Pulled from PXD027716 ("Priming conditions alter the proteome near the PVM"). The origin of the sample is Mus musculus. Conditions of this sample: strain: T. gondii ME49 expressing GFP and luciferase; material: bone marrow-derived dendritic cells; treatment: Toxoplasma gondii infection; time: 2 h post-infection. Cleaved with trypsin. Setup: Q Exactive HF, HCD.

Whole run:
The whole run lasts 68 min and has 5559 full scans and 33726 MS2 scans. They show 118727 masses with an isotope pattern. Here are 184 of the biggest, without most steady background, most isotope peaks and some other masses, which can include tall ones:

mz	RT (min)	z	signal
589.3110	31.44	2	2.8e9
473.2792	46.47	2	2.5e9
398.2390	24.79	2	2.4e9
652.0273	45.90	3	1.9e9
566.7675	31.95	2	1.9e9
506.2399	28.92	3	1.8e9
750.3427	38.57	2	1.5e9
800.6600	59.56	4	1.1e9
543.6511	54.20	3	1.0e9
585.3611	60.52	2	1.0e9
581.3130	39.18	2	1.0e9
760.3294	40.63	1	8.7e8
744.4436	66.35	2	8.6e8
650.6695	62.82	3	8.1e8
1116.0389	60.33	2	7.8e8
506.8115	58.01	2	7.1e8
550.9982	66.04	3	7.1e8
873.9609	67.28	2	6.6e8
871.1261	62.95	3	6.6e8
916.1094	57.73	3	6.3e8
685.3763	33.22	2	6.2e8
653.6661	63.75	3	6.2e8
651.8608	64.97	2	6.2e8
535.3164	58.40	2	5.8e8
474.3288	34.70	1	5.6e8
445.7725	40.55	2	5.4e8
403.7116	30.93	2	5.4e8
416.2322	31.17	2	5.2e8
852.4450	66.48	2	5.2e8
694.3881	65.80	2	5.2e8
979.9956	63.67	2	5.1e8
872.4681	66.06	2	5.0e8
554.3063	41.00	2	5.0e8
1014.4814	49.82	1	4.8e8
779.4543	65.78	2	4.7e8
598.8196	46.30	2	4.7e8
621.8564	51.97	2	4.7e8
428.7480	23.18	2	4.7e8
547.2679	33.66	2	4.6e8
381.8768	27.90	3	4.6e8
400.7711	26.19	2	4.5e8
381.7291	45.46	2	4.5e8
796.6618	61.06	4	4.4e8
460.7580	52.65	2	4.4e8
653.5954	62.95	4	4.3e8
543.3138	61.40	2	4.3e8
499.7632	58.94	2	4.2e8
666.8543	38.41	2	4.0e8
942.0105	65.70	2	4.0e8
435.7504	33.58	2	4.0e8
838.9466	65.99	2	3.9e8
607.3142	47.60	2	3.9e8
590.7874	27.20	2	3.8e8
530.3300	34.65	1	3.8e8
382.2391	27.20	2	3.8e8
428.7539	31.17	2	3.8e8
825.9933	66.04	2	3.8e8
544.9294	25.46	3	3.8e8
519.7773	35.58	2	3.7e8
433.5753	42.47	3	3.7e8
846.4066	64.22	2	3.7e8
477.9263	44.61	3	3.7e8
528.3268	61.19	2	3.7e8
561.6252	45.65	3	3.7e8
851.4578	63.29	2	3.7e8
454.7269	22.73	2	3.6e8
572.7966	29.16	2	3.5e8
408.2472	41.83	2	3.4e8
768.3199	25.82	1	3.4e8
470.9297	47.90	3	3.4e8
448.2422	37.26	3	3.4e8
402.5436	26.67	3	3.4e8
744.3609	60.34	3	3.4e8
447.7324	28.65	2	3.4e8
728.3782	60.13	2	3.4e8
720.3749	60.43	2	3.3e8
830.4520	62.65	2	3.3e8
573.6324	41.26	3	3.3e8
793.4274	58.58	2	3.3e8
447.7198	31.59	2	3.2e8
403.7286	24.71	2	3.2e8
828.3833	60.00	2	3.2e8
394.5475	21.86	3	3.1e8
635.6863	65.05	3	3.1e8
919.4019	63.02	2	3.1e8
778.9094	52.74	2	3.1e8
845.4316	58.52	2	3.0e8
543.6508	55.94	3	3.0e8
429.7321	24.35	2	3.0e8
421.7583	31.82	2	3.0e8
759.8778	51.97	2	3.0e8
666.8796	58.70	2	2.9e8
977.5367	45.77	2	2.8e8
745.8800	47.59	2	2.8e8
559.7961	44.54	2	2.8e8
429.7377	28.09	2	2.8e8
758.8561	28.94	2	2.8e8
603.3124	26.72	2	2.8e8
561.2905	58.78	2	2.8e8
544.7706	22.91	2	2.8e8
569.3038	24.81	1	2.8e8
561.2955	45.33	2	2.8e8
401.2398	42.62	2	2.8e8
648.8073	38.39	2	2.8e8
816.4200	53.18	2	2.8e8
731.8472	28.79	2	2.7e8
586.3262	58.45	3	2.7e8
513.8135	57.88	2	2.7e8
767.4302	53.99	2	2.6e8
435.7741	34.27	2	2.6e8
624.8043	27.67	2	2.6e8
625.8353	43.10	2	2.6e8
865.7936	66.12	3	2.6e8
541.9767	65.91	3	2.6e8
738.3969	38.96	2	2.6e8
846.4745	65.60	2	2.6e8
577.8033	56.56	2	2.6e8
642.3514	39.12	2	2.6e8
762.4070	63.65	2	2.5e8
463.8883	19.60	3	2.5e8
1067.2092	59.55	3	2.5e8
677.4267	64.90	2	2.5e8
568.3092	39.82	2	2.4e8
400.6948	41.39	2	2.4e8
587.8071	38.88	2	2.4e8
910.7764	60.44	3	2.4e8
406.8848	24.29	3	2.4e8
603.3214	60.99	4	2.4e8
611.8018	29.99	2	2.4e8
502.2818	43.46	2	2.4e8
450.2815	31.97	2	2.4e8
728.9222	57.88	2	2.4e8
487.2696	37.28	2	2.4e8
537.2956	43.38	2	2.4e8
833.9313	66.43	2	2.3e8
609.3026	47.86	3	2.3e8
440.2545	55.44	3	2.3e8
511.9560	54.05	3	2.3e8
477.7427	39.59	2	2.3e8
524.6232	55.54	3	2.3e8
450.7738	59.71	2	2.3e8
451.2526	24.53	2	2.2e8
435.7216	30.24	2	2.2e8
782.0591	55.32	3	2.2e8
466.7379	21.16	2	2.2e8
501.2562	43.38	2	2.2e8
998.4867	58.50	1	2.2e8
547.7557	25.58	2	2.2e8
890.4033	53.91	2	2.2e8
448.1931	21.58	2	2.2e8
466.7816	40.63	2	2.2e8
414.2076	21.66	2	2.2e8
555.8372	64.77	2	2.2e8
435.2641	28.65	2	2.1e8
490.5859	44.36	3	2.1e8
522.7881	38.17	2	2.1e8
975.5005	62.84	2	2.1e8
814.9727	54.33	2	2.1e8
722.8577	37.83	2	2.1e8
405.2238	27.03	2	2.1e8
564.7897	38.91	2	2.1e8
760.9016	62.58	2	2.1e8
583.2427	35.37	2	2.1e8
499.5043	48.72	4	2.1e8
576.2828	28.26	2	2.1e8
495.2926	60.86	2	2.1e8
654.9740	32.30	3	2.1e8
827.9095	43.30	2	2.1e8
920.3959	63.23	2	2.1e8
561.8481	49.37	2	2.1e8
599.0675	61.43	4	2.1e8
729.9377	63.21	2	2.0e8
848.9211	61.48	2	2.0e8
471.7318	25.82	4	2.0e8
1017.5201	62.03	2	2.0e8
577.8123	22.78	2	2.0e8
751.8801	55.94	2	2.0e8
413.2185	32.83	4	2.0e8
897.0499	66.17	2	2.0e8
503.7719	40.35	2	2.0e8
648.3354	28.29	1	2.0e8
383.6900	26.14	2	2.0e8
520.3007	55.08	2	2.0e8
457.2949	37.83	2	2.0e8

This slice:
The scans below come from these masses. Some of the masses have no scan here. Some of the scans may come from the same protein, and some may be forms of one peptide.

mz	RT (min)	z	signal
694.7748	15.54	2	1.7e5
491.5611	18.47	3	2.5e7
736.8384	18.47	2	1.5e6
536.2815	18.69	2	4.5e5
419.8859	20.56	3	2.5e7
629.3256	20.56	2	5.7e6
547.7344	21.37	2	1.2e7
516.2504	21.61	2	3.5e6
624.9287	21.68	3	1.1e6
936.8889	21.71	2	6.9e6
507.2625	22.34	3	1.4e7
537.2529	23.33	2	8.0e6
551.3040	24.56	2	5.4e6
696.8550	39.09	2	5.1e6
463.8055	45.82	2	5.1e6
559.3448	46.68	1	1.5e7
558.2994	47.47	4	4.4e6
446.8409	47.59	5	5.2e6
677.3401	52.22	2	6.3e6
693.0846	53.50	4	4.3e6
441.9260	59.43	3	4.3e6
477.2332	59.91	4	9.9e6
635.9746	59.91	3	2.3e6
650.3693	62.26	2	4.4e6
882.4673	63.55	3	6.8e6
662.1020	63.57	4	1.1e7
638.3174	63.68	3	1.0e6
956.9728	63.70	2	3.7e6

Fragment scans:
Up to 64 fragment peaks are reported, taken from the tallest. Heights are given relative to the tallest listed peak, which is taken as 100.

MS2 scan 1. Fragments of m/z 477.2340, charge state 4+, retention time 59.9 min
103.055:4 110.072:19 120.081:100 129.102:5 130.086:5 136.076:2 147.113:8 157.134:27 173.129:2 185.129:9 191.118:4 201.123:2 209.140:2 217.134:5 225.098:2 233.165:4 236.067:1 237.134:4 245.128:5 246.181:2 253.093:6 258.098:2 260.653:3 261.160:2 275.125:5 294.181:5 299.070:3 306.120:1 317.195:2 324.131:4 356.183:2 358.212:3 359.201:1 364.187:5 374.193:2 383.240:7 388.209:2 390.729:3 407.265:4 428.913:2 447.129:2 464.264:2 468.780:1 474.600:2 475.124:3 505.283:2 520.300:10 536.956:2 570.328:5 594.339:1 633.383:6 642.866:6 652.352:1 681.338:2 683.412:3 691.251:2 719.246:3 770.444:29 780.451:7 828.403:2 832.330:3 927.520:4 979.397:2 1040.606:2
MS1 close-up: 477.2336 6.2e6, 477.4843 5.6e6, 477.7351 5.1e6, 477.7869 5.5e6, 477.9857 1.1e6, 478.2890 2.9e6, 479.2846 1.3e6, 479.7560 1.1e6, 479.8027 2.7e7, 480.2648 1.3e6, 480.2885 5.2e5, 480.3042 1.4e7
Interpretation: FC(triox)ADHPFLFFIHHVK (prob. 90%)
Assignments: imm(H) at 110.072, imm(F) at 120.081, y1-H2O at 129.102, y1-NH3 at 130.086, y1 at 147.113, int. HV-CO at 209.140, int. PF-CO at 217.134, int. DH-CO at 225.098, int. FL-CO at 233.165, int. HV at 237.134, int. PF at 245.128, y2 at 246.181, int. DH at 253.093, y4 2+ at 260.653, int. FL at 261.160, int. HH at 275.125, b2 at 299.070, y5 2+ at 317.195, int. ADH at 324.131, int. PFL at 358.212, int. HHV at 374.193, y3 at 383.240, int. IHH at 388.209, y6 2+ at 390.729, y10 3+ at 428.913, y7 2+ at 464.264, y11 3+ at 474.600, int. C(triox)ADH at 475.124, int. PFLF at 505.283, y4 at 520.300, y9 2+ at 594.339, y5 at 633.383, y10 2+ at 642.866, int. PFLFF at 652.352, a6 at 691.251, b6 at 719.246, y6 at 780.451, y7 at 927.520, b8 at 979.397, y8 at 1040.606

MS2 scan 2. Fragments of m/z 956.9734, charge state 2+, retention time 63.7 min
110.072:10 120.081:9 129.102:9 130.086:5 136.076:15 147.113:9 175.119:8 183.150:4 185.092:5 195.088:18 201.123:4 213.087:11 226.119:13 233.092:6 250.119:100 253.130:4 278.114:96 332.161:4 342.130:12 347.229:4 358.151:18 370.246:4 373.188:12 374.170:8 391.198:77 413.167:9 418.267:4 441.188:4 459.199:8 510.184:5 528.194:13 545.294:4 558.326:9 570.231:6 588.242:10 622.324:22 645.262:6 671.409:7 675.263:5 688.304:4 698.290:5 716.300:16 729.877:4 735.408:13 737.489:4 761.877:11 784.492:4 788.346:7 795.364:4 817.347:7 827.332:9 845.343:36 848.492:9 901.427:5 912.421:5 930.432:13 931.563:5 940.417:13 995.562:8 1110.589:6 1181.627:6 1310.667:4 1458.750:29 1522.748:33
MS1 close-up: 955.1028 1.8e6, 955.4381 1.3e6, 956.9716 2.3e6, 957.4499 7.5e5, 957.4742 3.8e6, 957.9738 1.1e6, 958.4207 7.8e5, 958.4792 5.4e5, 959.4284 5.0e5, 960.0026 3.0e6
Interpretation: NYIPDEADFLLGM(ox)ATVK (prob. 99%)
Assignments: imm(F) at 120.081, y1-H2O at 129.102, y1-NH3 at 130.086, imm(Y) at 136.076, y1 at 147.113, int. PD-CO at 185.092, int. TV at 201.123, int. PD at 213.087, a2 at 250.119, b2 at 278.114, int. PDE at 342.130, y3 at 347.229, b3-H2O at 373.188, b3-NH3 at 374.170, b3 at 391.198, int. PDEA at 413.167, y4 at 418.267, int. PDEAD at 528.194, y6-CH4SO at 558.326, y6 at 622.324, y7-CH4SO at 671.409, int. PDEADF at 675.263, y14-CH4SO 2+ at 729.877, y7 at 735.408, y14 2+ at 761.877, y8-CH4SO at 784.492, y8 at 848.492, y9-CH4SO at 931.563, y9 at 995.562, y10 at 1110.589, y11 at 1181.627, y12 at 1310.667, y14-CH4SO at 1458.750, y14 at 1522.748

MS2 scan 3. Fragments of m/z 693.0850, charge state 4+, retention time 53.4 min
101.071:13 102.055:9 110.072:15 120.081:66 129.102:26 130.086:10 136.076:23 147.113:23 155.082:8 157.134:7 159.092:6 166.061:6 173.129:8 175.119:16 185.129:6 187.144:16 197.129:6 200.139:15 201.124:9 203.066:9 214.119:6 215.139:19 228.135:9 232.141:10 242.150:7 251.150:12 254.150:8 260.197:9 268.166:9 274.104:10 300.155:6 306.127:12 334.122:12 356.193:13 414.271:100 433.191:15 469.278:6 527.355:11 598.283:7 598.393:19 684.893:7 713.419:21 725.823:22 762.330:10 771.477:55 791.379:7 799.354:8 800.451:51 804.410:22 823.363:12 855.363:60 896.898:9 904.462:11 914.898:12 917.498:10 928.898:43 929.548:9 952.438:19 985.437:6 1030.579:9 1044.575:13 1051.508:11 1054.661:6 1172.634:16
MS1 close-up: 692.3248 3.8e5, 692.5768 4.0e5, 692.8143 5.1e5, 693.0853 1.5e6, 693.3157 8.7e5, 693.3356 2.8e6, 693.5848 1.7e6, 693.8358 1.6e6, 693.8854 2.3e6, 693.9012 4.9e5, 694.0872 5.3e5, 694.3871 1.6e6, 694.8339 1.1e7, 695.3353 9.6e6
Interpretation: GSDPSTHQRPPSEM(ox)ADFLSDAIPGLK (prob. 90%)
Assignments: imm(Q) at 101.071, imm(E) at 102.055, imm(H) at 110.072, imm(F) at 120.081, y1-H2O at 129.102, y1-NH3 at 130.086, y1 at 147.113, int. PG at 155.082, int. AI-CO at 157.134, int. LS-CO at 173.129, int. AI at 185.129, int. LS at 201.124, int. SD at 203.066, y2 at 260.197, int. IPG at 268.166, int. SDA at 274.104, int. DAI at 300.155, y4 at 414.271, y5 at 527.355, y6 at 598.393, y7 at 713.419, b14 2+ at 762.330, y8 at 800.451, b16 2+ at 855.363, b17 2+ at 928.898, b18 2+ at 985.437
Probable co-eluting peptide: LTGADGTPPGFLLK (2+, m/z 693.89): b2 at 215.139, y7 at 771.477, y9 at 929.548, y10 at 1044.575, y12 at 1172.634

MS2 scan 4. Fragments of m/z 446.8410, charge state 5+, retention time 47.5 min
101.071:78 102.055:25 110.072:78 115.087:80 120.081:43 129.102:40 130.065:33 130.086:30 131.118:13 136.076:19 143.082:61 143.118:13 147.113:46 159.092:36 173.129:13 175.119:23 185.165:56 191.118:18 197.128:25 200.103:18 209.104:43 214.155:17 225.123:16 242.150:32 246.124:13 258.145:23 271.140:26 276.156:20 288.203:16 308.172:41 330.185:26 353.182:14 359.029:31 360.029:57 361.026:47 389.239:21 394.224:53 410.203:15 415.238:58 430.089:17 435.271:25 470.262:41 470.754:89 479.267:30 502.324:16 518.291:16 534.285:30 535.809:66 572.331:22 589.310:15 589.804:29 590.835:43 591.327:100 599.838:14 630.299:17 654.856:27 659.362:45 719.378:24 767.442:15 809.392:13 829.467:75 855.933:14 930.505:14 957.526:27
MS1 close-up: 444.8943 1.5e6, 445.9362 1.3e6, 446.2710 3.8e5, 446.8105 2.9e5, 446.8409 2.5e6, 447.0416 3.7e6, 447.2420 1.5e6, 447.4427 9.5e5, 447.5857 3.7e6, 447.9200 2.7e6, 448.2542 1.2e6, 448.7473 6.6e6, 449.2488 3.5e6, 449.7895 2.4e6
Interpretation: LVAHVSWELQHYHQLLEK (prob. 99%)
Assignments: imm(Q) at 101.071, imm(E) at 102.055, imm(H) at 110.072, y1-H2O at 129.102, y1-NH3 at 130.086, imm(Y) at 136.076, y1 at 147.113, imm(W) at 159.092, a2 at 185.165, y2-H2O at 258.145, y2 at 276.156, int. VAH at 308.172, y3 at 389.239, y4 at 502.324, y8 2+ at 534.285, y9-H2O 2+ at 589.310, y9-NH3 2+ at 589.804, y10 2+ at 654.856, y11 2+ at 719.378, y6 at 767.442, y13 2+ at 855.933, y7 at 930.505
Probable co-eluting peptide: AAQLQGLSHFLR (3+, m/z 447.59): b2 at 143.082, y1 at 175.119, b3 at 271.140, y2 at 288.203, y3 at 435.271, y4 at 572.331, y5 at 659.362, y7 at 829.467, y8 at 957.526

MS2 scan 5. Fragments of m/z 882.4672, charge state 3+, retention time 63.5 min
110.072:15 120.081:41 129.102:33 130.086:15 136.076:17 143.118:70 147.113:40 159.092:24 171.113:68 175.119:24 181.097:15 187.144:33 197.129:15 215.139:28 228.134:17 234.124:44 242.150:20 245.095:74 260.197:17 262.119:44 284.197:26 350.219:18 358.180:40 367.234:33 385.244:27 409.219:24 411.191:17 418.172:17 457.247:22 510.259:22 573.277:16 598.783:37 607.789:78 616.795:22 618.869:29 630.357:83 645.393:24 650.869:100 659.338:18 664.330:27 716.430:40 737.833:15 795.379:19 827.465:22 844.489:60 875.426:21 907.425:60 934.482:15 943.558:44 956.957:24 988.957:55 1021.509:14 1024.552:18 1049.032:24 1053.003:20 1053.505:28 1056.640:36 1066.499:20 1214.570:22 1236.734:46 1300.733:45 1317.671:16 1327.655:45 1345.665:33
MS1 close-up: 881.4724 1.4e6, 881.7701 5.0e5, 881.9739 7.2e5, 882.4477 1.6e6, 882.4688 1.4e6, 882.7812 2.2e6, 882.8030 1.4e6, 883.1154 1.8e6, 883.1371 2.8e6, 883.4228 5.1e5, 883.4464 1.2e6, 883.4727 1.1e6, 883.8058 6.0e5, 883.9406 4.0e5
Interpretation: AVAWLHDHAGSSIPM(ox)LVQAANSLLK (prob. 99%)
Assignments: imm(H) at 110.072, y1-H2O at 129.102, y1-NH3 at 130.086, a2 at 143.118, y1 at 147.113, imm(W) at 159.092, b2 at 171.113, y3 2+ at 187.144, int. VQ at 228.134, b3 at 242.150, int. PM(ox) at 245.095, y2 at 260.197, int. IPM(ox) at 358.180, int. PM(ox)LV at 457.247, b11 2+ at 573.277, b12-H2O 2+ at 607.789, b12 2+ at 616.795, y12-CH4SO 2+ at 618.869, y6 at 645.393, y12 2+ at 650.869, b13-H2O 2+ at 664.330, y7 at 716.430, b15 2+ at 795.379, y8-NH3 at 827.465, y8 at 844.489, y9 at 943.558, y10 at 1056.640, b12-H2O at 1214.570, y12-CH4SO at 1236.734, y12 at 1300.733, a13 at 1317.671, b13-H2O at 1327.655, b13 at 1345.665

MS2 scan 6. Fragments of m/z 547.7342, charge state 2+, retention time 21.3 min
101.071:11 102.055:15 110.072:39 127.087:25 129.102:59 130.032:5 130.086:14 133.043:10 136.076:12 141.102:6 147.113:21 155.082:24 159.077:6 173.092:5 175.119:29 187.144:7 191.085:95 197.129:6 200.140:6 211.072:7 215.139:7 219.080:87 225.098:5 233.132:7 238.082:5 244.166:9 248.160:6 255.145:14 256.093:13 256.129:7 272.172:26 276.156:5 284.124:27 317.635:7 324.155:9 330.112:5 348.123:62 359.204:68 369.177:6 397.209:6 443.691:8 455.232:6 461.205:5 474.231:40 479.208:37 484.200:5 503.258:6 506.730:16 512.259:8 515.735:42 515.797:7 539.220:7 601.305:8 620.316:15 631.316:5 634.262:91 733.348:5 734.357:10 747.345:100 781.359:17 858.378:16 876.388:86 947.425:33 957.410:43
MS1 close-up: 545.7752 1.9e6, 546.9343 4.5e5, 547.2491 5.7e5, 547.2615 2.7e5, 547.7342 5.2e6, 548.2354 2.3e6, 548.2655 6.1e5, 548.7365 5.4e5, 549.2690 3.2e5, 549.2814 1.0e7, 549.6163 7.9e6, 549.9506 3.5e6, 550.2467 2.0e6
Interpretation: M(ox)AELC(cam)DSPR (prob. 99%)
Assignments: imm(E) at 102.055, imm(C(cam)) at 133.043, b2-CH4SO at 155.082, y1 at 175.119, a2 at 191.085, b2 at 219.080, y2-NH3 at 255.145, y2 at 272.172, b3-CH4SO at 284.124, y5 2+ at 317.635, b3-H2O at 330.112, b3 at 348.123, y3 at 359.204, b4-CH4SO at 397.209, b4 at 461.205, y4 at 474.231, precursor-CH4SO 2+ at 515.735, precursor-NH3 2+ at 539.220, y5 at 634.262, y6 at 747.345, y7-H2O at 858.378, y7 at 876.388, y8 at 947.425

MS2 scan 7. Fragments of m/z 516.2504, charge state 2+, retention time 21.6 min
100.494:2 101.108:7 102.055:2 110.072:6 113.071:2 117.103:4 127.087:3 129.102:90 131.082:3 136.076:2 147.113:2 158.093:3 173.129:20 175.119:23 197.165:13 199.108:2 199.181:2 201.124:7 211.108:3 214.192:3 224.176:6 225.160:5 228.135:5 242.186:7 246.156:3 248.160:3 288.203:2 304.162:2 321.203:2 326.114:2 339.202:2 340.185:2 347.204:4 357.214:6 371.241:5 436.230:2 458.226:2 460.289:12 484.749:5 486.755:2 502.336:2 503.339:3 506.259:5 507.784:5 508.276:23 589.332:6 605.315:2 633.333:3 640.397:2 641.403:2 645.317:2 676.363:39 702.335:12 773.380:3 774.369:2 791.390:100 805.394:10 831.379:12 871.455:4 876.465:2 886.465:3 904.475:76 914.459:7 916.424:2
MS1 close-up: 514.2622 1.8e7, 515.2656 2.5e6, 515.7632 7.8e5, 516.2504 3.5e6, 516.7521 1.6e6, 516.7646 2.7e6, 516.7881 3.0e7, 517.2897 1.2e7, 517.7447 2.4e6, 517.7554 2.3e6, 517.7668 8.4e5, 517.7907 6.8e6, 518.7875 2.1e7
Interpretation: SLEGGGC(cam)PVR (prob. 90%)
Assignments: imm(E) at 102.055, y1-NH3 at 158.093, a2 at 173.129, y1 at 175.119, b2 at 201.124, y3 at 371.241, y6 at 645.317, y7 at 702.335, y8 at 831.379
Probable co-eluting peptide: KLDSELTAR (2+, m/z 516.79): b2 at 242.186, y2 at 246.156, y3 at 347.204, b3 at 357.214, y4 at 460.289, y5 at 589.332, y6 at 676.363, y7 at 791.390, y8 at 904.475

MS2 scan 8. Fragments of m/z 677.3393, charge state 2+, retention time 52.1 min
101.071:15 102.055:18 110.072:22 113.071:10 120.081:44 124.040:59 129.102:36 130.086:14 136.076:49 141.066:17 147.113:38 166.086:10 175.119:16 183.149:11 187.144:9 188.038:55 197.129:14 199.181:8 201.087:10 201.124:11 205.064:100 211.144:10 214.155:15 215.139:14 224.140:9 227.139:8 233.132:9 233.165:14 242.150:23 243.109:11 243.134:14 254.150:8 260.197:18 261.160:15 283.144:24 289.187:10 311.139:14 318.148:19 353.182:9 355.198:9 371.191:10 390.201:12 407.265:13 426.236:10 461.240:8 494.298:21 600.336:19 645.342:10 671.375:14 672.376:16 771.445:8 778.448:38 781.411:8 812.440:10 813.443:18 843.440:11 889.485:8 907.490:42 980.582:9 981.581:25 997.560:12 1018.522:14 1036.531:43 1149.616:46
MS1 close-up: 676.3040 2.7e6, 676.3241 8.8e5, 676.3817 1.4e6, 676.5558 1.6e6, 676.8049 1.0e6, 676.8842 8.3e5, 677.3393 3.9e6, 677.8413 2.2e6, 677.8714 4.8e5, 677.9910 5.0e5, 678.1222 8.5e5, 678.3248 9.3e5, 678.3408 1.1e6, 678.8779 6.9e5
Interpretation: GM(ox)LEEGNLSFLK (prob. 99%)
Assignments: imm(E) at 102.055, imm(F) at 120.081, y1-H2O at 129.102, y1-NH3 at 130.086, b2-CH4SO at 141.066, y1 at 147.113, b2 at 205.064, b3-CH4SO at 254.150, y2 at 260.197, b3 at 318.148, y3 at 407.265, y4 at 494.298, precursor-CH4SO 2+ at 645.342, y7 at 778.448, y8-H2O at 889.485, y8 at 907.490, y9-H2O at 1018.522, y9 at 1036.531, y10 at 1149.616
Probable co-eluting peptide: QLEPLVAPLADGK (2+, m/z 675.88): b2 at 242.150, b3 at 371.191, y4 at 390.201, y6 at 600.336, y7 at 671.375, y10 at 980.582

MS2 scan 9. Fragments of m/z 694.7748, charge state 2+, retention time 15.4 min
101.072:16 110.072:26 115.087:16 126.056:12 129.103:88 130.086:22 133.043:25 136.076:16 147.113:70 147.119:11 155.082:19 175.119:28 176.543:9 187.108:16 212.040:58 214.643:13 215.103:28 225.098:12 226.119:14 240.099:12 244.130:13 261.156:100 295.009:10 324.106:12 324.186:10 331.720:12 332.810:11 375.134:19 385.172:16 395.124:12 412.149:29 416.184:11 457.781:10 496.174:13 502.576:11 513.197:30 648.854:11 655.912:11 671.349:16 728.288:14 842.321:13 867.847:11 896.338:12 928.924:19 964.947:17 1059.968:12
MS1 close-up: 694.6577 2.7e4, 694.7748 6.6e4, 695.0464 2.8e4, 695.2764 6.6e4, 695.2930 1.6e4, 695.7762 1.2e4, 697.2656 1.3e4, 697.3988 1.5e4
Interpretation: VDC(cam)TANTNTC(triox)NK (prob. 90%)
Assignments: y1-H2O at 129.103, y1-NH3 at 130.086, imm(C(cam)) at 133.043, y1 at 147.113, a2 at 187.108, b2 at 215.103, y2-NH3 at 244.130, y2 at 261.156, b3 at 375.134, y3-NH3 at 395.124, y3 at 412.149, y4-NH3 at 496.174, y4 at 513.197, y6 at 728.288, y7 at 842.321, y8-NH3 at 896.338

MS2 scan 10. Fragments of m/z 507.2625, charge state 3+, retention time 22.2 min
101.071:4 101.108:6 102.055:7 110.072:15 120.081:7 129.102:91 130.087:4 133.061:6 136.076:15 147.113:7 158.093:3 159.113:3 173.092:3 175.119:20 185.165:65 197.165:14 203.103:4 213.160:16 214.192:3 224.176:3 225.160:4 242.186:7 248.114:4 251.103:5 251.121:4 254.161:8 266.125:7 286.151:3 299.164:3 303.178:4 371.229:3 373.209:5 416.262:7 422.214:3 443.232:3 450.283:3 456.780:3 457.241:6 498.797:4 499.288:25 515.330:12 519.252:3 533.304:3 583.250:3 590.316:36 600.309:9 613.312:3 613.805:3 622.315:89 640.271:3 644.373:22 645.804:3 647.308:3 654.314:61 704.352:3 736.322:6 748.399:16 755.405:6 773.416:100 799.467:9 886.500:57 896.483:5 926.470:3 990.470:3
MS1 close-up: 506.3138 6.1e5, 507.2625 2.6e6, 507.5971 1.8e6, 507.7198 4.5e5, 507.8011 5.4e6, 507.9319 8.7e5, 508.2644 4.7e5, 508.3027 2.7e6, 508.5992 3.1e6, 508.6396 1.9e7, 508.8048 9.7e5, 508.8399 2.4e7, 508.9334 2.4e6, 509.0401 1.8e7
Interpretation: VIPRPVM(ox)AGSSSM(ox)R (prob. 90%)
Assignments: y1-NH3 at 158.093, y1 at 175.119, a2 at 185.165, b2 at 213.160, int. PRPV at 450.283, y5-CH4SO at 519.252, y5 at 583.250, y12-CH4SO 2+ at 622.315, y6 at 640.271, y12-NH3 2+ at 645.804, y7-CH4SO at 647.308, y12 2+ at 654.314, y10-CH4SO at 990.470
Probable co-eluting peptide: KIEEVIQR (2+, m/z 507.80): b2 at 242.186, y2 at 303.178, b3 at 371.229, y3 at 416.262, y4 at 515.330, y5 at 644.373, y6 at 773.416, y7 at 886.500

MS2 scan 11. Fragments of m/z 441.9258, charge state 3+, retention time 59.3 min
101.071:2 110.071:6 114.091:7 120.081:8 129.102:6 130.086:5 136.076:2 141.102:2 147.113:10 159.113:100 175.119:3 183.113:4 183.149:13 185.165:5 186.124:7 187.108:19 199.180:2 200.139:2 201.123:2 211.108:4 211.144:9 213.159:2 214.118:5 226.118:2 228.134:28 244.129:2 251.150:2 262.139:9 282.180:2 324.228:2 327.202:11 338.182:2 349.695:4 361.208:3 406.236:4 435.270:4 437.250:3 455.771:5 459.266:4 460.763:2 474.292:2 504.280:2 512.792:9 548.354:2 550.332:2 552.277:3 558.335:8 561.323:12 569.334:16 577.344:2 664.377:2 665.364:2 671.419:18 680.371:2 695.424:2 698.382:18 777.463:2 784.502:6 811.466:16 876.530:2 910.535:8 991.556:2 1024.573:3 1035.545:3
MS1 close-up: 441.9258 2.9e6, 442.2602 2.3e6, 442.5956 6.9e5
Interpretation: unknown

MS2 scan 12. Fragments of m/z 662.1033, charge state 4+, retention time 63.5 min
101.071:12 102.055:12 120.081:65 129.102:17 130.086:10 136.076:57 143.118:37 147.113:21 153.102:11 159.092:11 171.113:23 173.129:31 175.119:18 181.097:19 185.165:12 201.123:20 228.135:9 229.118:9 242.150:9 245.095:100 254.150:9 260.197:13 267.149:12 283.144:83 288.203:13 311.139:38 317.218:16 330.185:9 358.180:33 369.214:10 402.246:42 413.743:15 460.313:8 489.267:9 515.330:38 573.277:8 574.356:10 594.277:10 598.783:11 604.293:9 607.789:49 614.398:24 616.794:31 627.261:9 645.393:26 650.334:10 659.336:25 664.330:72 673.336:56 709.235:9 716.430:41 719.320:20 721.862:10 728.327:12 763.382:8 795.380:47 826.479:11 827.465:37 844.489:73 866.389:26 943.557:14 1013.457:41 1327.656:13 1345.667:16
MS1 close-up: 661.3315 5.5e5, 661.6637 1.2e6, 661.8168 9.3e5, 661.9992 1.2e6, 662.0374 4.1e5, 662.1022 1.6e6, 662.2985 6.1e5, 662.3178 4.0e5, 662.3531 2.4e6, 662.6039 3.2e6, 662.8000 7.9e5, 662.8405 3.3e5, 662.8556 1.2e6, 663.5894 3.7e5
The same neutral mass as scan 5, at another charge and at about the same time. Recurring here: that scan's b13, b15 2+, y1, y2, y6, y7, y8 and y9.
Interpretation: AVAWLHDHAGSSIPM(ox)LVQAANSLLK (prob. 99%)
Assignments: imm(Q) at 101.071, y1-H2O at 129.102, y1-NH3 at 130.086, a2 at 143.118, y1 at 147.113, b2-H2O at 153.102, imm(W) at 159.092, b2 at 171.113, int. SI-CO at 173.129, int. SI at 201.123, int. VQ at 228.135, b3 at 242.150, int. PM(ox) at 245.095, y2 at 260.197, int. IPM(ox) at 358.180, y8-H2O 2+ at 413.743, y4 at 460.313, b11 2+ at 573.277, y5 at 574.356, b12-H2O 2+ at 607.789, b12 2+ at 616.794, y6 at 645.393, b13-H2O 2+ at 664.330, b13 2+ at 673.336, y7 at 716.430, b14 2+ at 721.862, b15 2+ at 795.380, y8-H2O at 826.479, y8-NH3 at 827.465, y8 at 844.489, y9 at 943.557, b13-H2O at 1327.656, b13 at 1345.667

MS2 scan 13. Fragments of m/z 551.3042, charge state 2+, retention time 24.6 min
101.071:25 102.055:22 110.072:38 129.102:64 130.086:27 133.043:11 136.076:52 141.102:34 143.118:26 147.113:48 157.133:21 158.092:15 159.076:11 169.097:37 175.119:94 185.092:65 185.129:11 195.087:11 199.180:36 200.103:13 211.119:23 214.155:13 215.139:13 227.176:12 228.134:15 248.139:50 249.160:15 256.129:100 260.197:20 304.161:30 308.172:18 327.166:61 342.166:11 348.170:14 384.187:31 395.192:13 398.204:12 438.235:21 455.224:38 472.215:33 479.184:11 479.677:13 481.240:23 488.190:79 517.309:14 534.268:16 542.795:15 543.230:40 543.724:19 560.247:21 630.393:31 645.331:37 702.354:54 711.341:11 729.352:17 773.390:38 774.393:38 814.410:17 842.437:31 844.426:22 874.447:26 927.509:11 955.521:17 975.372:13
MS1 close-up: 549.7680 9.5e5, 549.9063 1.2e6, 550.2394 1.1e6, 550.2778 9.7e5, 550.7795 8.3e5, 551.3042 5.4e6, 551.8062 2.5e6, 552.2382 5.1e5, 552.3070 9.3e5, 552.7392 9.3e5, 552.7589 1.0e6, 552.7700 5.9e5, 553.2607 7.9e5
Interpretation: AREDITQLR (prob. 90%)
Assignments: imm(Q) at 101.071, imm(E) at 102.055, y1-NH3 at 158.092, y1 at 175.119, b2-NH3 at 211.119, b4 at 472.215, y4 at 517.309, precursor-NH3 2+ at 542.795, y5 at 630.393, b7 at 814.410

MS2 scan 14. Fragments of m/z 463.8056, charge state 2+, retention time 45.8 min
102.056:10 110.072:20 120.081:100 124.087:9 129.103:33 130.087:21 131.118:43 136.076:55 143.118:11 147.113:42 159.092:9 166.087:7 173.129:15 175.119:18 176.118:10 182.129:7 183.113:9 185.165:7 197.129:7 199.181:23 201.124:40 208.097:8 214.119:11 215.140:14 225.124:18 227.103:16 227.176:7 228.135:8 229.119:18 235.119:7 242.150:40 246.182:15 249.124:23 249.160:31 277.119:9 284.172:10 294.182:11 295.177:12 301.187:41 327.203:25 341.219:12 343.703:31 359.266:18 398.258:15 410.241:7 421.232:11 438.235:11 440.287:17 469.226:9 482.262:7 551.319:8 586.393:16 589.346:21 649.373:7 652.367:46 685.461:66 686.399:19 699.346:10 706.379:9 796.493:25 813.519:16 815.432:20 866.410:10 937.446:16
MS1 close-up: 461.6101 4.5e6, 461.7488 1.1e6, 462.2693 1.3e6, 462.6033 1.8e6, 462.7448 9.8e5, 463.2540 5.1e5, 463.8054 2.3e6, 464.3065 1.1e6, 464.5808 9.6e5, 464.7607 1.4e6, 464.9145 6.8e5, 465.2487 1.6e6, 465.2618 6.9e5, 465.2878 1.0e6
Interpretation: LQVNILVK (prob. 90%)
Assignments: y1-H2O at 129.103, y1-NH3 at 130.087, y1 at 147.113, b2-NH3 at 225.124, b2 at 242.150, y2 at 246.182, int. VNI at 327.203, b3 at 341.219, y3 at 359.266, b4-NH3 at 438.235, int. VNIL at 440.287, b5-NH3 at 551.319, y5 at 586.393, y6 at 685.461, y7-NH3 at 796.493, y7 at 813.519
Probable co-eluting peptide: ILDIAC(cam)WVHHK (3+, m/z 464.58): b2 at 227.176, y2 at 284.172, y3 at 421.232, y5 at 706.379, y6 at 866.410, y7 at 937.446

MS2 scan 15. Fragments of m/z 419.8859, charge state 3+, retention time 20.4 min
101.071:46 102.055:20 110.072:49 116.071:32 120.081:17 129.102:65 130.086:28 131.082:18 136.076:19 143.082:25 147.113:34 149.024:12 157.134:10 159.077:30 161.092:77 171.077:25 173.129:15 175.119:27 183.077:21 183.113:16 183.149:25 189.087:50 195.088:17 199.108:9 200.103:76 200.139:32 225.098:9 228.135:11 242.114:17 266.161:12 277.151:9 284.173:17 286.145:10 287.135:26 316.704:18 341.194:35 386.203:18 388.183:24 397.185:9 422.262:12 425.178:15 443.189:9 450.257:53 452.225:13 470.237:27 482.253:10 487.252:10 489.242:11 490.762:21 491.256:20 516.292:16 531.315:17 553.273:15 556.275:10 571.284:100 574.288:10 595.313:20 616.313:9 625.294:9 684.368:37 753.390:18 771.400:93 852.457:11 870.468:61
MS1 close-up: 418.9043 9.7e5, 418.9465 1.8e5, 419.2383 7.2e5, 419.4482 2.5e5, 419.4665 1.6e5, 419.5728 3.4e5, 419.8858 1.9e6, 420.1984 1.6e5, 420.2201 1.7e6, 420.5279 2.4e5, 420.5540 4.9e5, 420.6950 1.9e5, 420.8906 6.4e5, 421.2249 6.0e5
Interpretation: TSAQVSLTEGHK (prob. 99%)
Assignments: imm(Q) at 101.071, imm(E) at 102.055, imm(H) at 110.072, y1-H2O at 129.102, y1-NH3 at 130.086, int. SA-CO at 131.082, y1 at 147.113, int. SA at 159.077, a2 at 161.092, b2-H2O at 171.077, b2 at 189.087, int. GH at 195.088, int. AQ at 200.103, int. QV-CO at 200.139, int. QV at 228.135, b3-H2O at 242.114, y2-H2O at 266.161, y2 at 284.173, y5 2+ at 286.145, int. SAQ at 287.135, y3 at 341.194, y7 2+ at 386.203, b4 at 388.183, int. TEGH at 425.178, y4-H2O at 452.225, y4 at 470.237, b5 at 487.252, y9-H2O 2+ at 490.762, y9-NH3 2+ at 491.256, y5-H2O at 553.273, b11 2+ at 556.275, y5 at 571.284, b6 at 574.288, y6 at 684.368, y7-H2O at 753.390, y7 at 771.400, y8-H2O at 852.457, y8 at 870.468

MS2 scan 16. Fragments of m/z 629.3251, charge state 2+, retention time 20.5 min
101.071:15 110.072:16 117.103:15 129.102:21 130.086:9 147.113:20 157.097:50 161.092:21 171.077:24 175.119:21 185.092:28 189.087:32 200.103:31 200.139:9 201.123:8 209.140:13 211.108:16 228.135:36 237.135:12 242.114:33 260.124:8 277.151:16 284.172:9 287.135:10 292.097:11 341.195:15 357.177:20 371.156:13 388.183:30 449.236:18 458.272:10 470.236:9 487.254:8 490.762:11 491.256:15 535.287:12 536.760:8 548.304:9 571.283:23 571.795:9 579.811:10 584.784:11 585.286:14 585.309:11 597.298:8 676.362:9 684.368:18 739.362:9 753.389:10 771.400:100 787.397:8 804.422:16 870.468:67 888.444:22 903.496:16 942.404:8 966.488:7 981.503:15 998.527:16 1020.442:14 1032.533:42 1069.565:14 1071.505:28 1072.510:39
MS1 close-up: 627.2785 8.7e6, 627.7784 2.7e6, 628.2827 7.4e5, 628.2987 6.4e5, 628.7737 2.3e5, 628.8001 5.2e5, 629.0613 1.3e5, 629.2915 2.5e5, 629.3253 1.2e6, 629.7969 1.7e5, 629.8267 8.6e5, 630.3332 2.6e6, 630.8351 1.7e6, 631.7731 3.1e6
The same neutral mass as scan 15, at another charge and at about the same time. The peaks in common include that scan's y1, y2, y3, y4, y5, y6, y7 and y8.
Interpretation: TSAQVSLTEGHK (prob. 99%)
Assignments: imm(Q) at 101.071, imm(H) at 110.072, y1-H2O at 129.102, y1-NH3 at 130.086, y1 at 147.113, a2 at 161.092, b2-H2O at 171.077, b2 at 189.087, int. AQ at 200.103, int. QV-CO at 200.139, int. SL at 201.123, int. QV at 228.135, b3-H2O at 242.114, b3 at 260.124, y2 at 284.172, int. SAQ at 287.135, y3 at 341.195, b4-NH3 at 371.156, b4 at 388.183, y4 at 470.236, b5 at 487.254, y9-H2O 2+ at 490.762, y9-NH3 2+ at 491.256, y10 2+ at 535.287, y5 at 571.283, y6 at 684.368, y7-H2O at 753.389, y7 at 771.400, y8 at 870.468, y9-NH3 at 981.503, y9 at 998.527, y10 at 1069.565

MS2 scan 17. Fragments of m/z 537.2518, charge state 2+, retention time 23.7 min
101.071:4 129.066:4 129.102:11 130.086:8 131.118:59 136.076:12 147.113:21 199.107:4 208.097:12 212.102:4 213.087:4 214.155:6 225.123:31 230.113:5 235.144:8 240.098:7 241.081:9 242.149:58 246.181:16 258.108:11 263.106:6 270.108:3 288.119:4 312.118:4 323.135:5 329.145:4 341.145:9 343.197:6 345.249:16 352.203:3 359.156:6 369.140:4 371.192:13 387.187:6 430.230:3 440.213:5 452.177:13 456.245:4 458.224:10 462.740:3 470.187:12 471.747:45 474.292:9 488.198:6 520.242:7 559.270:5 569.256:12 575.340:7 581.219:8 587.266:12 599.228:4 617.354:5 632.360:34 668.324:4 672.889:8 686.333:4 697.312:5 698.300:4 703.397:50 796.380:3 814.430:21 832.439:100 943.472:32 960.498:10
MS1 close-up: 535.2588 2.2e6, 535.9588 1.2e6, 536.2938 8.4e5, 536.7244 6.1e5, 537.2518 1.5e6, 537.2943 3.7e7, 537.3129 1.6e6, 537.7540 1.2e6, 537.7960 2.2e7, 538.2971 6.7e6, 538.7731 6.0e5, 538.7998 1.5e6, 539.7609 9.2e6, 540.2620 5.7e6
Interpretation: unknown
Seems to contain ions of: IQEAGTEVVK (2+, m/z 537.30): y1 at 147.113, b2 at 242.149, y2 at 246.181, y3 at 345.249, b3 at 371.192, y4 at 474.292, y5 at 575.340, y6 at 632.360, y7 at 703.397, y8 at 832.439, y9 at 960.498

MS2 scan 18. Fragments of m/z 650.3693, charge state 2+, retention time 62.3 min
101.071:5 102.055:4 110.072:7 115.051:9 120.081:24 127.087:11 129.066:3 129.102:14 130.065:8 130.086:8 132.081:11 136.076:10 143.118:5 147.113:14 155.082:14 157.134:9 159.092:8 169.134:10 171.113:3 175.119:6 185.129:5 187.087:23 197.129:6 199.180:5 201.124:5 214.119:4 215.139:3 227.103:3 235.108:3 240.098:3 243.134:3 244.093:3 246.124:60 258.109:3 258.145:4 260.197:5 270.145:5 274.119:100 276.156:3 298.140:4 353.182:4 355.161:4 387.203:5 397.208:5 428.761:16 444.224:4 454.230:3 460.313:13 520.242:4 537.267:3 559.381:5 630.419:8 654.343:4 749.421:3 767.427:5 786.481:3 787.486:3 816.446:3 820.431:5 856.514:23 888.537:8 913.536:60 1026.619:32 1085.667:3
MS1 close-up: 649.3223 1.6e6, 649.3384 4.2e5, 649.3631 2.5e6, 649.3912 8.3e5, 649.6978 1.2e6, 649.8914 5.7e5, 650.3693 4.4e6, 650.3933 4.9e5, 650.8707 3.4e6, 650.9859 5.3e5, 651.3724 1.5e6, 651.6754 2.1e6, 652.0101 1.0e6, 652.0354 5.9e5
Interpretation: SWLGPEAVSLLK (prob. 99%)
Assignments: imm(E) at 102.055, int. GP-CO at 127.087, y1-H2O at 129.102, y1-NH3 at 130.086, int. LG-CO at 143.118, y1 at 147.113, int. GP at 155.082, imm(W) at 159.092, int. LG at 171.113, int. SL at 201.124, int. PE at 227.103, a2 at 246.124, int. AVS at 258.145, y2 at 260.197, b2 at 274.119, int. PEA at 298.140, int. GPEA at 355.161, b3 at 387.203, int. LGPE at 397.208, y8 2+ at 428.761, b4 at 444.224, y4 at 460.313, y5 at 559.381, y6 at 630.419, y8 at 856.514, y9 at 913.536, y10 at 1026.619

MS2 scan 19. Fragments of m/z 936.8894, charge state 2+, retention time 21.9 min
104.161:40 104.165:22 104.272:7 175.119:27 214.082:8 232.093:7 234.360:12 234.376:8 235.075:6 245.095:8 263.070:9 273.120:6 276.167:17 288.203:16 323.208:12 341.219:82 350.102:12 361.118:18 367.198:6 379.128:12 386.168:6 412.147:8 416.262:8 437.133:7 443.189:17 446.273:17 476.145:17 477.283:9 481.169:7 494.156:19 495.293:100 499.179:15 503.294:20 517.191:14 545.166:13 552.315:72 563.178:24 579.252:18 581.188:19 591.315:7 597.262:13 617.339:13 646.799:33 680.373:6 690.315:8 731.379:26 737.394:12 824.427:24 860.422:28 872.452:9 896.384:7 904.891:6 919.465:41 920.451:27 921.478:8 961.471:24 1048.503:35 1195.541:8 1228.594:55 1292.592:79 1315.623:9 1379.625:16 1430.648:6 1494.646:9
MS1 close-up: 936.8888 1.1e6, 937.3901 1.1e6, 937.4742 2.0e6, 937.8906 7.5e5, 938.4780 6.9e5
Interpretation: SGSM(ox)DSPM(ox)STENNSQLR (prob. 99%)
Assignments: y1 at 175.119, b3-H2O at 214.082, b3 at 232.093, y2 at 288.203, int. SM(ox)D at 350.102, b4-H2O at 361.118, b4 at 379.128, y3 at 416.262, int. SM(ox)DS at 437.133, b5-H2O at 476.145, b5 at 494.156, y4 at 503.294, b6-CH4SO at 517.191, b6-H2O at 563.178, b6 at 581.188, y5 at 617.339, y11 2+ at 646.799, y12 2+ at 690.315, y6 at 731.379, y7 at 860.422, precursor-CH4SO 2+ at 904.891, y8 at 961.471, y9 at 1048.503, y10 at 1195.541, y11-CH4SO at 1228.594, y11 at 1292.592, y12-CH4SO at 1315.623, y12 at 1379.625, y13-CH4SO at 1430.648, y13 at 1494.646

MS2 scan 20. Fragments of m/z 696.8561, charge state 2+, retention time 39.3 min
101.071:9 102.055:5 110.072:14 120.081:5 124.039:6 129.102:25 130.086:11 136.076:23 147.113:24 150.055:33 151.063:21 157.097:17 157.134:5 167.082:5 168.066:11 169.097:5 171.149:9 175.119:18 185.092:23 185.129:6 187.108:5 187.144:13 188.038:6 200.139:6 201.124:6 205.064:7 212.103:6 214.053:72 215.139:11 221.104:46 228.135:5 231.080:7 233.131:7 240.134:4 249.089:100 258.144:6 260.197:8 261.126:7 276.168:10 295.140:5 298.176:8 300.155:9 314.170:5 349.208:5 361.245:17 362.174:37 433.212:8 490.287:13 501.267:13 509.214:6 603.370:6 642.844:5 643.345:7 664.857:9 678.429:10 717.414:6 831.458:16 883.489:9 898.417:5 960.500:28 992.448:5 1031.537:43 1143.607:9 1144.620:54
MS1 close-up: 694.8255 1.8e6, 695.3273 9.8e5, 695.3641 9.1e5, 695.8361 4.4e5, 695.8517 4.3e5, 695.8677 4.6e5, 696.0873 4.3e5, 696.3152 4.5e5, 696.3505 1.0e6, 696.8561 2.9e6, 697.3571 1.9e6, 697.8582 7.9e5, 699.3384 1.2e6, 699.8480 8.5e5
Interpretation: TM(ox)LAENNLETLK (prob. 99%)
Assignments: imm(E) at 102.055, y1-H2O at 129.102, y1-NH3 at 130.086, y1 at 147.113, b2-CH4SO at 185.092, b2-H2O at 231.080, b2 at 249.089, y2 at 260.197, b3-CH4SO at 298.176, int. LAE at 314.170, y3 at 361.245, b3 at 362.174, b4 at 433.212, y4 at 490.287, y5 at 603.370, precursor-CH4SO 2+ at 664.857, y6 at 717.414, y7 at 831.458, y8 at 960.500, y9 at 1031.537, y10 at 1144.620

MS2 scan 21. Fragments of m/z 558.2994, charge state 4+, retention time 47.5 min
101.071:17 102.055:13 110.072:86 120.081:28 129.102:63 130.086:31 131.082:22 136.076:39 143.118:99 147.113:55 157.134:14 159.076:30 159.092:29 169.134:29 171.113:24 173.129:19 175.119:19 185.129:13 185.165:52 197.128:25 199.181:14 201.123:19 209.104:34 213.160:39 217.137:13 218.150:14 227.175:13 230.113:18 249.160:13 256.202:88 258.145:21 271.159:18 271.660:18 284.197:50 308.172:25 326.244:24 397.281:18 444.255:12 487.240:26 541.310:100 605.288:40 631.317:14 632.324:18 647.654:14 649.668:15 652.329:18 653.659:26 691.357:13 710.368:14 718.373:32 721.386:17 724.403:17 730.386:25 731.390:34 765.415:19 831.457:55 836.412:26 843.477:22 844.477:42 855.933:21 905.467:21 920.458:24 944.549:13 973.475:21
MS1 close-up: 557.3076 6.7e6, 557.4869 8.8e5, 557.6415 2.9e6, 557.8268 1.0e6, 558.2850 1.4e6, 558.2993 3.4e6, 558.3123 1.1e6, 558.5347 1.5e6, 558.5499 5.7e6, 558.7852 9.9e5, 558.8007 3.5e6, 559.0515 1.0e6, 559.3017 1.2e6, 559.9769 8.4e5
Interpretation: LVAHVSWELQHYHQLLEK (prob. 90%)
Assignments: imm(Q) at 101.071, imm(E) at 102.055, imm(H) at 110.072, y1-H2O at 129.102, y1-NH3 at 130.086, imm(Y) at 136.076, y1 at 147.113, imm(W) at 159.092, a2 at 185.165, b2 at 213.160, a3 at 256.202, y2-H2O at 258.145, b3 at 284.197, int. VAH at 308.172, y15 3+ at 649.668, y11-H2O 2+ at 710.368, y13 2+ at 855.933, y14 2+ at 905.467

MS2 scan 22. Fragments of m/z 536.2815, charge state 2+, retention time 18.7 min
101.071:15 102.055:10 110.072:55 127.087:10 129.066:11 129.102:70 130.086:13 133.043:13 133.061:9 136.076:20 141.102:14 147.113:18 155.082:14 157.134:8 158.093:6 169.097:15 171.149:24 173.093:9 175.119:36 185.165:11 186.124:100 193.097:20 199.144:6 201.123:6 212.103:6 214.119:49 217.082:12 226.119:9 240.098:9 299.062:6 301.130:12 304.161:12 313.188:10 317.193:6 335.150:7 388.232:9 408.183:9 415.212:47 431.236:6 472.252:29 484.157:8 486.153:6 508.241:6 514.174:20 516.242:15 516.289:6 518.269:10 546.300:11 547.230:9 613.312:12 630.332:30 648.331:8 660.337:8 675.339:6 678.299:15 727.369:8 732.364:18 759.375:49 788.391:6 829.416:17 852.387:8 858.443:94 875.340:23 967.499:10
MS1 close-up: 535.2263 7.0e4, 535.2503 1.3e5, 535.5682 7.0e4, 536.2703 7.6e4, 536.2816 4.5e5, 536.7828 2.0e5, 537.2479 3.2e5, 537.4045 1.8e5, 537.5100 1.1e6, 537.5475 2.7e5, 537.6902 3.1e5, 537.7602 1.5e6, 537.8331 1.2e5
Interpretation: NVVENQAAAR (prob. 99%)
Assignments: imm(Q) at 101.071, imm(E) at 102.055, y1-NH3 at 158.093, y1 at 175.119, a2 at 186.124, b2 at 214.119, b3 at 313.188, y3 at 317.193, y4 at 388.232, y5 at 516.289, y6-NH3 at 613.312, y6 at 630.332, y7 at 759.375, y8 at 858.443

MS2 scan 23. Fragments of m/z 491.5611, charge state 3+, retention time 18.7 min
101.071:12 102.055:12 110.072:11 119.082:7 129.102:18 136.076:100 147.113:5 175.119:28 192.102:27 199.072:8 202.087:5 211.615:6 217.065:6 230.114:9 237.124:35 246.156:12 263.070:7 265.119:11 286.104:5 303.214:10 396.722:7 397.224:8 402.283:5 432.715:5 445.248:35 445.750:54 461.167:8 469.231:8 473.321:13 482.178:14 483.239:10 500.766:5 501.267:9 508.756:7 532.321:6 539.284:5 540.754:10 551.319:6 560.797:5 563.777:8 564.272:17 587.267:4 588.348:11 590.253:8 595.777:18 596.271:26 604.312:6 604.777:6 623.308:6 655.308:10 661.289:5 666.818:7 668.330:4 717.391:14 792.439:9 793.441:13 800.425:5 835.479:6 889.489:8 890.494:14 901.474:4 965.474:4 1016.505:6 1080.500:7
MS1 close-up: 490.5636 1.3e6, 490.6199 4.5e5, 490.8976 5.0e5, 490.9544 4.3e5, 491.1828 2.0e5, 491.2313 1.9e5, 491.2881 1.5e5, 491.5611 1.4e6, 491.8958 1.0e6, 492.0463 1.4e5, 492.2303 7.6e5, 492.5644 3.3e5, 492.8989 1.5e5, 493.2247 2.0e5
Interpretation: YTQDTM(ox)EDAVKR (prob. 99%)
Assignments: imm(Q) at 101.071, imm(E) at 102.055, imm(Y) at 136.076, y1 at 175.119, int. TQ at 230.114, a2 at 237.124, b2 at 265.119, y2 at 303.214, y3 at 402.283, y7 2+ at 432.715, y4 at 473.321, y8 2+ at 483.239, y9-CH4SO 2+ at 508.756, y9 2+ at 540.754, y5 at 588.348, y10-H2O 2+ at 595.777, y10-NH3 2+ at 596.271, y11-CH4SO 2+ at 623.308, y11 2+ at 655.308, y6 at 717.391, y7-CH4SO at 800.425, y8-CH4SO at 901.474, y8 at 965.474, y9-CH4SO at 1016.505, y9 at 1080.500

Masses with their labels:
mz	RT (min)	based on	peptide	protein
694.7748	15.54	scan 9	VDC(cam)TANTNTC(triox)NK	Pdia3
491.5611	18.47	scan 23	YTQDTM(ox)EDAVKR	Vwa5a
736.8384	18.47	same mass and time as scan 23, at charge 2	YTQDTM(ox)EDAVKR	Vwa5a
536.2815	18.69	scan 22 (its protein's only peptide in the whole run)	NVVENQAAAR	Nbr1 (rests on one peptide)
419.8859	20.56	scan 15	TSAQVSLTEGHK	Vwa5a
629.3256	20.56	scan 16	TSAQVSLTEGHK	Vwa5a
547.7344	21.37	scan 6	M(ox)AELC(cam)DSPR	Casp8
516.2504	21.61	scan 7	SLEGGGC(cam)PVR	Fhod1
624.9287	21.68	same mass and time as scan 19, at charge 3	SGSM(ox)DSPM(ox)STENNSQLR	Vwa5a
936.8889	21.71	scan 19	SGSM(ox)DSPM(ox)STENNSQLR	Vwa5a
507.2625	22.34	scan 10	VIPRPVM(ox)AGSSSM(ox)R	Vwa5a
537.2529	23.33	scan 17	unknown	-
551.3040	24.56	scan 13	AREDITQLR	Casp8
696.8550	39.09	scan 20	TM(ox)LAENNLETLK	Casp8
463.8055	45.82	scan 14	LQVNILVK	-
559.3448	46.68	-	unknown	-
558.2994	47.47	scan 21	LVAHVSWELQHYHQLLEK	Mars1
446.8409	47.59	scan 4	LVAHVSWELQHYHQLLEK	Mars1
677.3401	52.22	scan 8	GM(ox)LEEGNLSFLK	Casp8
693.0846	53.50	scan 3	GSDPSTHQRPPSEM(ox)ADFLSDAIPGLK	Tbc1d15
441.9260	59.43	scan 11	unknown	-
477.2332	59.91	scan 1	FC(triox)ADHPFLFFIHHVK	Serpinb6
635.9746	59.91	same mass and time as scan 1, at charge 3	FC(triox)ADHPFLFFIHHVK	Serpinb6
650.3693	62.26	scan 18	SWLGPEAVSLLK	Mospd2
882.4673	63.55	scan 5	AVAWLHDHAGSSIPM(ox)LVQAANSLLK	Vwa5a
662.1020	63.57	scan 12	AVAWLHDHAGSSIPM(ox)LVQAANSLLK	Vwa5a
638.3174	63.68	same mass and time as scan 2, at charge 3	NYIPDEADFLLGM(ox)ATVK	Casp8
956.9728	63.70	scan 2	NYIPDEADFLLGM(ox)ATVK	Casp8

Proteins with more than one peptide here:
- Scans 2, 6, 8, 13 and 20: 5 peptides of Caspase-8 (Casp8, O89110). These scans cover residues 52-63, 150-161, 207-215, 249-257 and 393-409 of its 480 residues.
- Scans 5, 10, 12, 15, 16, 19 and 23: 5 peptides of von Willebrand factor A domain-containing protein 5A (Vwa5a, Q99KC8). These scans cover residues 212-223, 289-305, 345-356, 607-620 and 759-783 of its 793 residues.